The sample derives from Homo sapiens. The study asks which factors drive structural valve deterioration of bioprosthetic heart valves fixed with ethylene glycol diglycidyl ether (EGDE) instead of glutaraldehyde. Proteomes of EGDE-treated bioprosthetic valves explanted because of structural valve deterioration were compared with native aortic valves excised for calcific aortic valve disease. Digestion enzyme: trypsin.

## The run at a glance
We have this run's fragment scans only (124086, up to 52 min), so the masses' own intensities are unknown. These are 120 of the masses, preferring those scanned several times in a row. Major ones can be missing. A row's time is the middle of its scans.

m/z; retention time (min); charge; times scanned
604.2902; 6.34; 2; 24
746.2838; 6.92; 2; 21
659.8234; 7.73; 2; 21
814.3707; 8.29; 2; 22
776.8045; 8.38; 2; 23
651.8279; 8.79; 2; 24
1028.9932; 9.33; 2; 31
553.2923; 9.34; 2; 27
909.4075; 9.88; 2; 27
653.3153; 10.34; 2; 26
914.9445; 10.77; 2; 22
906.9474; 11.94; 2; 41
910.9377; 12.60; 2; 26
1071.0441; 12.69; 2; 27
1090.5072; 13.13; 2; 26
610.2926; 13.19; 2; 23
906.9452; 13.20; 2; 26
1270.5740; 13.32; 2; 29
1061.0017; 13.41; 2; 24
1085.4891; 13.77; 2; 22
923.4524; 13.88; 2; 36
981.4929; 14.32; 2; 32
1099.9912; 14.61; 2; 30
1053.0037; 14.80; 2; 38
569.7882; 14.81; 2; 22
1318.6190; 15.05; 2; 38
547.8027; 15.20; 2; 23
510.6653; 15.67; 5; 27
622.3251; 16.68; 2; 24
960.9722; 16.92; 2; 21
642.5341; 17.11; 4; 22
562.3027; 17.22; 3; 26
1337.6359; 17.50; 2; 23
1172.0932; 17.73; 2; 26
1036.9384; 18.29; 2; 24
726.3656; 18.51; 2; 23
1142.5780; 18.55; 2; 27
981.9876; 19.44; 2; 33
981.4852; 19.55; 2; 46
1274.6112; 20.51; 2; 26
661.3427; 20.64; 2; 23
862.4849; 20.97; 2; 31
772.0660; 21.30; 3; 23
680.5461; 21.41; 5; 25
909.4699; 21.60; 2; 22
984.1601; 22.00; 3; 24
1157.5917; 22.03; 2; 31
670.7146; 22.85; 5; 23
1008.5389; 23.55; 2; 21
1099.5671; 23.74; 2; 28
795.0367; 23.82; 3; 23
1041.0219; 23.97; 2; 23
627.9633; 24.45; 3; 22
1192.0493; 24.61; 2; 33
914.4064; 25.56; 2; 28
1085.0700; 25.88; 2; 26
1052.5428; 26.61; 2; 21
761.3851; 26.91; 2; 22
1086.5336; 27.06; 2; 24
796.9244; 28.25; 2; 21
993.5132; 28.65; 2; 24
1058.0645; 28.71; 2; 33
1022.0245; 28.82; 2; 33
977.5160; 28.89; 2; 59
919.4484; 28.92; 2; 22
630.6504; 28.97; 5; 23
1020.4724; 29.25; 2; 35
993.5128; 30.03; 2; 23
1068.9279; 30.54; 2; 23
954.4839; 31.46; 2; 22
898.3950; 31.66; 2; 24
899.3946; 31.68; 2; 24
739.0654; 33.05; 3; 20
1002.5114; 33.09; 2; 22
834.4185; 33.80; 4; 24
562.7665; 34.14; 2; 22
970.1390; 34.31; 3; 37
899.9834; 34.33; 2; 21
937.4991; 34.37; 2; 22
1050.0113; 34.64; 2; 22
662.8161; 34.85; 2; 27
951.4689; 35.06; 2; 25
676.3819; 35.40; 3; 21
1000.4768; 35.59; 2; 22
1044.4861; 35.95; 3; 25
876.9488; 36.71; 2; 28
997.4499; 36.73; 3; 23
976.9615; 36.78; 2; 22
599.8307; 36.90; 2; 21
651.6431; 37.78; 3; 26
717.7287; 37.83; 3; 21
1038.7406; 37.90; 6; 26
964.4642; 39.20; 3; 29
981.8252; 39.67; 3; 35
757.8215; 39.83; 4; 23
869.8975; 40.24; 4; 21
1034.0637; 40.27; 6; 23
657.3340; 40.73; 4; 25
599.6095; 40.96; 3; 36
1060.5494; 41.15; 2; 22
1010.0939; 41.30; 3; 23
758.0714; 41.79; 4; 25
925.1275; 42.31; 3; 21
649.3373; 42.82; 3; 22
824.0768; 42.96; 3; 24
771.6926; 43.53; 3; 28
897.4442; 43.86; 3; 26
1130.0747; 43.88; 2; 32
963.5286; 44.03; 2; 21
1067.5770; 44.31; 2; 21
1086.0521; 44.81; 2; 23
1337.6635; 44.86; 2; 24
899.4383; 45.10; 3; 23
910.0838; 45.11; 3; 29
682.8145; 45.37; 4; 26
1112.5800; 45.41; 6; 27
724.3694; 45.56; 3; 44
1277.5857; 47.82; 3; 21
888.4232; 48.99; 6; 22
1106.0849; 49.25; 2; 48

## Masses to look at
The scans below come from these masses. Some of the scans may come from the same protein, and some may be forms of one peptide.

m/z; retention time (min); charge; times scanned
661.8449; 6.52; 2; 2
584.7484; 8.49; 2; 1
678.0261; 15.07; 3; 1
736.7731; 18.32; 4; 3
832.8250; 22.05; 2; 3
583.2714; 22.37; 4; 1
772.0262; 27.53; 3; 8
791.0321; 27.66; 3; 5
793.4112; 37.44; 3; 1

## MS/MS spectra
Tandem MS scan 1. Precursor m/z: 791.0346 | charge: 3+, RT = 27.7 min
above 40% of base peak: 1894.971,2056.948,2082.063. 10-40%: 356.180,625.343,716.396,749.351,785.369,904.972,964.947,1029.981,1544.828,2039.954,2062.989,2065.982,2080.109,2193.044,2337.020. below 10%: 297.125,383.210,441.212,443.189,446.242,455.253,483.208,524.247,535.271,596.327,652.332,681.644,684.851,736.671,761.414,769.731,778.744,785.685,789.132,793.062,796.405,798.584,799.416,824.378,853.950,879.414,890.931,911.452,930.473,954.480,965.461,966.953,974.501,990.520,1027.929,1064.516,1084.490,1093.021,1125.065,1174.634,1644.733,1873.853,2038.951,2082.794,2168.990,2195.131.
ID: WQQGNIFSC[Carbamidomethyl]SVMHEALH[Carbamidomethyl]NR
Confidence in the match: leaning, 70%
From: Immunoglobulin heavy constant gamma 3 (IGHG3, P01860), if the peptide is right
Interpreted peaks: 524.247 = y8-NH3++; 596.327 = y4; 749.351 = y12++; 785.369 = p-NH3+++; 796.405 = y6; 879.414 = y14++; 964.947 = y16++; 1064.516 = y8; 1084.490 = y18-NH3++; 1093.021 = y18++; 1644.733 = y13; 2038.951 = y17-H2O; 2056.948 = y17

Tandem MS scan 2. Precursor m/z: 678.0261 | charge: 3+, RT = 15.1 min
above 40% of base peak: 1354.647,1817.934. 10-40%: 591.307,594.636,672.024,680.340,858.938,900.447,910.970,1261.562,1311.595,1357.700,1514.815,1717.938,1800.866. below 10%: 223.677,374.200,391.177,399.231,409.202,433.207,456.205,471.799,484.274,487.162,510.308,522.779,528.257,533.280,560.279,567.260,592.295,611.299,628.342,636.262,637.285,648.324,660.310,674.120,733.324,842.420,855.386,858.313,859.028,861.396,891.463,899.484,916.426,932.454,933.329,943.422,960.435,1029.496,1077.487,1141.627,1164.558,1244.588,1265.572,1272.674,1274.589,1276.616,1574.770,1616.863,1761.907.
ID: TITTTEIMNKPEETAKPK
Confidence in the match: fairly confident, 90%
From: Proteoglycan 4 (PRG4, Q92954)
Interpreted peaks: 399.231 = b4-H2O; 672.024 = p-H2O+++; 680.340 = b12++; 858.938 = y15++; 891.463 = b8; 899.484 = y8; 900.447 = y16-H2O++; 1141.627 = y10; 1272.674 = y11; 1514.815 = y13; 1817.934 = y16

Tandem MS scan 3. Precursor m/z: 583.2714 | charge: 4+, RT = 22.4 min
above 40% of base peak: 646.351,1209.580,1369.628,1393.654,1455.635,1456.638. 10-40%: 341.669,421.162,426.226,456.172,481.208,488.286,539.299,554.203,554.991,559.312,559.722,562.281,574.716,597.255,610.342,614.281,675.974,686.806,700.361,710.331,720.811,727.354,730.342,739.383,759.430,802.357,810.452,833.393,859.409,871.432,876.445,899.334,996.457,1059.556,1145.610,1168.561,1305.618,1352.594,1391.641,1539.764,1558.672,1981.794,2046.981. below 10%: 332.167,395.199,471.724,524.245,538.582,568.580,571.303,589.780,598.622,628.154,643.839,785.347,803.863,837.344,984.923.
ID: WQQGNIFSC[Carbamidomethyl]SVM[Oxidation]HEALHNR
Confidence in the match: confident, 99%
From: Immunoglobulin heavy constant gamma 3 (IGHG3, P01860)
Interpreted peaks: 426.226 = y3; 539.299 = y4; 610.342 = y5; 710.331 = b6-NH3; 727.354 = b6; 739.383 = y6; 802.357 = y13++; 859.409 = y7-NH3; 876.445 = y7; 1209.580 = y10; 1305.618 = y11-CH4SO; 1352.594 = y11-NH3; 1369.628 = y11; 1456.638 = y12

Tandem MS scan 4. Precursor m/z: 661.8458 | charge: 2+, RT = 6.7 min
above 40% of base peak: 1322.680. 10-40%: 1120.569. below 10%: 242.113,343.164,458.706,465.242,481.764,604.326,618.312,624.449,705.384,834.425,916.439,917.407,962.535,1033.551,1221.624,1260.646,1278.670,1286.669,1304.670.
ID: TTSAKETQSIEK
Confidence in the match: confident, 99%
From: Proteoglycan 4 (PRG4, Q92954)
Interpreted peaks: 343.164 = b4-H2O; 481.764 = y8++; 604.326 = y5; 618.312 = b6; 705.384 = y6; 834.425 = y7; 916.439 = b9-H2O; 917.407 = b9-NH3; 1033.551 = y9; 1120.569 = y10; 1221.624 = y11; 1322.680 = p

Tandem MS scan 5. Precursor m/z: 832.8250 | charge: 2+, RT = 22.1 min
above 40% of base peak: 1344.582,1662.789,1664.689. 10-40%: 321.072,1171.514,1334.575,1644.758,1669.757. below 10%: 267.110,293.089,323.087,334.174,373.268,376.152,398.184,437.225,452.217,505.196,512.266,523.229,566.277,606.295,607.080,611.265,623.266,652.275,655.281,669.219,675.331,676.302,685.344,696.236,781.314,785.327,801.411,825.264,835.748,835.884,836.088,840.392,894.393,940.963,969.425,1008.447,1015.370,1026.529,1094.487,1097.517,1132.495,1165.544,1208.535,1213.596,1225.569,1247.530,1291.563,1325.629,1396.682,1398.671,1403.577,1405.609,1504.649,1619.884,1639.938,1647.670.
ID: C[Carbamidomethyl]C[Carbamidomethyl]PDYESFC[Carbamidomethyl]AEVK
Confidence in the match: confident, 99%
From: a variant or close relative of Proteoglycan 4 (PRG4, Q92954)
Interpreted peaks: 321.072 = b2; 376.152 = internal PDY; 505.196 = internal PDYE; 606.295 = y5; 825.264 = b6; 840.392 = y7; 969.425 = y8; 1132.495 = y9; 1247.530 = y10; 1344.582 = y11

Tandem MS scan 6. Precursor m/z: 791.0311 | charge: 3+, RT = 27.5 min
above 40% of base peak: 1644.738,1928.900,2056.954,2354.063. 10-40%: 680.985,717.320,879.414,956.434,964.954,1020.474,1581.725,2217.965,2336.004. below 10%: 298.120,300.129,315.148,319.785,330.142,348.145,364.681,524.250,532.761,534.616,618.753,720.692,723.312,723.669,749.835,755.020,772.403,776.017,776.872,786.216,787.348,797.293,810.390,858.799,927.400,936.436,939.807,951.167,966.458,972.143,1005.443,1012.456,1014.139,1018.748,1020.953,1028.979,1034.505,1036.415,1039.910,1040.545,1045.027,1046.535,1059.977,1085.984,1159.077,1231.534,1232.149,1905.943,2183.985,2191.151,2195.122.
ID: WQQGNIFSC[Carbamidomethyl]SVMH[Carbamidomethyl]EALHNR
Confidence in the match: doubtful, 10%
Alternatives: WQQGNIFSC[Carbamidomethyl]SVM[Carbamidomethyl]HEALHNR [doubtful, 10%]; WQQGNIFSC[Carbamidomethyl]SVMHEALH[Carbamidomethyl]NR [doubtful, 10%]; WQQGNIFSC[Carbamidomethyl]SVMHE[Carbamidomethyl]ALHNR [doubtful, 5%]
The fragments leave the site open.
From: Immunoglobulin heavy constant gamma 3 (IGHG3, P01860), if the peptide is right
Interpreted peaks, assuming the first: 298.120 = b2-NH3; 300.129 = internal QGN; 315.148 = b2; 524.250 = y8-NH3++; 532.761 = y8++; 879.414 = y14++; 936.436 = y15++; 956.434 = y16-NH3++; 964.954 = y16++; 1020.474 = y17-NH3++; 1028.979 = y17++; 1644.738 = y13; 1928.900 = y16; 2056.954 = y17

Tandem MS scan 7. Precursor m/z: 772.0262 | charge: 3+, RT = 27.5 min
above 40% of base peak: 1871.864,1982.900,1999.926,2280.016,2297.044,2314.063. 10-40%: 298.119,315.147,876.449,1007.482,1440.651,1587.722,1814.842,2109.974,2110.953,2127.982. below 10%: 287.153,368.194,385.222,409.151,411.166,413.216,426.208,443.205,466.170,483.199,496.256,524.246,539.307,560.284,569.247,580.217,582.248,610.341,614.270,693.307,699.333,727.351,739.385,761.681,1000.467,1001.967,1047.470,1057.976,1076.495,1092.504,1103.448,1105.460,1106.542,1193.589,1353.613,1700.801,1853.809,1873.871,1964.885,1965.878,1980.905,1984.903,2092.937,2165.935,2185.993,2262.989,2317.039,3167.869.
Relative to scan 3, the neutral mass is about 16.00 Da lighter. Recurring here: that scan's b6, y4, y5, y6 and y7. Moved by the same mass: scan 3's y10 to 1193.589, y11 to 1353.613, y12 to 1440.651.
ID: WQQGNIFSC[Carbamidomethyl]SVMHEALHNR
Confidence in the match: confident, 99%
From: Immunoglobulin heavy constant gamma 3 (IGHG3, P01860)
Interpreted peaks: 287.153 = a2; 298.119 = b2-NH3; 315.147 = b2; 413.216 = internal QGNI; 443.205 = b3; 483.199 = b4-NH3; 539.307 = y4; 610.341 = y5; 614.270 = b5; 727.351 = b6; 739.385 = y6; 876.449 = y7; 1000.467 = y17++; 1007.482 = y8; 1106.542 = y9; 1193.589 = y10; 1353.613 = y11; 1440.651 = y12; 1587.722 = y13; 1700.801 = y14; 1814.842 = y15; 1871.864 = y16; 1982.900 = y17-NH3; 1999.926 = y17; 2109.974 = y18-H2O; 2110.953 = y18-NH3; 2127.982 = y18; 2314.063 = p

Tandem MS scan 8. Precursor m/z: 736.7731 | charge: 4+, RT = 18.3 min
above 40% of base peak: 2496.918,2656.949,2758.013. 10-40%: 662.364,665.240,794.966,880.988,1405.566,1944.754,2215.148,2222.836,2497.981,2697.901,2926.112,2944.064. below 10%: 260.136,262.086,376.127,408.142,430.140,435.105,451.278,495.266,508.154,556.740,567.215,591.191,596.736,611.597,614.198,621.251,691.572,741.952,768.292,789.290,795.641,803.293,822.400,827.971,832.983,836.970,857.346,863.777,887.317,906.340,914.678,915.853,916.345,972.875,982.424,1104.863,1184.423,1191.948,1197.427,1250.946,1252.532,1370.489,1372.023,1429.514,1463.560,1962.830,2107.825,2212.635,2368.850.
ID: DATC[Carbamidomethyl]NC[Carbamidomethyl]DYNC[Carbamidomethyl]QHYMEC[Carbamidomethyl]C[Carbamidomethyl]PDFKR
Confidence in the match: confident, 99%
From: Proteoglycan 4 (PRG4, Q92954)
Interpreted peaks: 262.086 = internal TC[Carbamidomethyl]; 376.127 = internal TC[Carbamidomethyl]N; 430.140 = b4-H2O; 662.364 = y5; 794.966 = y17+++; 822.400 = y6; 832.983 = y18+++; 915.853 = y13++; 972.875 = y14++; 982.424 = y7; 1191.948 = y17++; 1370.489 = y20-H2O++; 1405.566 = y10; 1944.754 = y14; 2107.825 = y15; 2222.836 = y16; 2496.918 = y18; 2656.949 = y19; 2758.013 = y20; 2944.064 = p

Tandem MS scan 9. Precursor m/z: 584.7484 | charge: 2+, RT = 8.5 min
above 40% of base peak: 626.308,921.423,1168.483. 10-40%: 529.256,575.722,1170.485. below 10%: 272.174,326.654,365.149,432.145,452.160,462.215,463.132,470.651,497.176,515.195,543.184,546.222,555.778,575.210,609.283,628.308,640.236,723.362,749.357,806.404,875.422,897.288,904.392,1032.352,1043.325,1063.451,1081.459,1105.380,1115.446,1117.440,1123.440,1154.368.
ID: SC[Carbamidomethyl]DT[Dehydrated]PPPC[Carbamidomethyl]PR
Confidence in the match: leaning, 80%
Alternatives: SC[Carbamidomethyl]D[Dehydrated]TPPPC[Carbamidomethyl]PR [doubtful, 5%]
The fragments leave the site open.
From: Immunoglobulin heavy constant gamma 3 (IGHG3, P01860)
Interpreted peaks, assuming the first: 272.174 = y2; 515.195 = a5; 529.256 = y4; 543.184 = b5; 609.283 = y5-NH3; 626.308 = y5; 640.236 = b6; 723.362 = y6; 806.404 = y7; 904.392 = y8-NH3; 921.423 = y8; 1063.451 = y9-H2O; 1081.459 = y9; 1168.483 = p

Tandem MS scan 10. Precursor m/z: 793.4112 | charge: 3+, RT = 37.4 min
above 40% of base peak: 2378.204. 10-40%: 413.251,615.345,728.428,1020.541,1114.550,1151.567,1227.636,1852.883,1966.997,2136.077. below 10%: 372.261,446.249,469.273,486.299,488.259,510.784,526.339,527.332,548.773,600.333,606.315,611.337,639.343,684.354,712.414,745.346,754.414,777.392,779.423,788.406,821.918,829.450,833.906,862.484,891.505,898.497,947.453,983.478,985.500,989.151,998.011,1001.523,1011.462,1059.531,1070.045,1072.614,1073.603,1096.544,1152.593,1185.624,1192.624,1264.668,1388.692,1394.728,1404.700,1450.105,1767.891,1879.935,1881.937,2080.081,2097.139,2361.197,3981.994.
ID: NKGIIWGEDTLMEYLENPKK
Confidence in the match: confident, 99%
From: Cytochrome c (CYCS, P99999)
Interpreted peaks: 372.261 = y3; 413.251 = b4; 446.249 = y7++; 469.273 = y4-NH3; 486.299 = y4; 526.339 = b5; 548.773 = b10-H2O++; 615.345 = y5; 712.414 = b6; 728.428 = y6; 833.906 = y14++; 891.505 = y7; 983.478 = y16++; 1020.541 = y8; 1059.531 = y18-H2O++; 1096.544 = b10-H2O; 1114.550 = b10; 1151.567 = y9; 1227.636 = b11; 1264.668 = y10; 1852.883 = y15; 2136.077 = y18; 2378.204 = p

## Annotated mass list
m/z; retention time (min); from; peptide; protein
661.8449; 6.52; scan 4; TTSAKETQSIEK; PRG4
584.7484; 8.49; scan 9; SC[Carbamidomethyl]DT[Dehydrated]PPPC[Carbamidomethyl]PR (site uncertain); IGHG3
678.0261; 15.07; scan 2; TITTTEIMNKPEETAKPK; PRG4
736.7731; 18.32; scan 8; DATC[Carbamidomethyl]NC[Carbamidomethyl]DYNC[Carbamidomethyl]QHYMEC[Carbamidomethyl]C[Carbamidomethyl]PDFKR; PRG4
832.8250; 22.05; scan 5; C[Carbamidomethyl]C[Carbamidomethyl]PDYESFC[Carbamidomethyl]AEVK; a variant or close relative of PRG4
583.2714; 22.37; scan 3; WQQGNIFSC[Carbamidomethyl]SVM[Oxidation]HEALHNR; IGHG3
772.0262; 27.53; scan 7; WQQGNIFSC[Carbamidomethyl]SVMHEALHNR; IGHG3
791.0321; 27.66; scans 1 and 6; WQQGNIFSC[Carbamidomethyl]SVMHEALH[Carbamidomethyl]NR (uncertain); IGHG3, if the peptide is right
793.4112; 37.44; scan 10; NKGIIWGEDTLMEYLENPKK; CYCS

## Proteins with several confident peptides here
- Scans 2, 4, 5 and 8: 4 peptides of Proteoglycan 4 (PRG4, Q92954) or of its close relatives.
- Scans 3, 7 and 9: 2 peptides of Immunoglobulin heavy constant gamma 3 (IGHG3, P01860). These scans cover residues 119-128 and 347-365 of its 446 residues. Scans 1 and 6 may belong here too.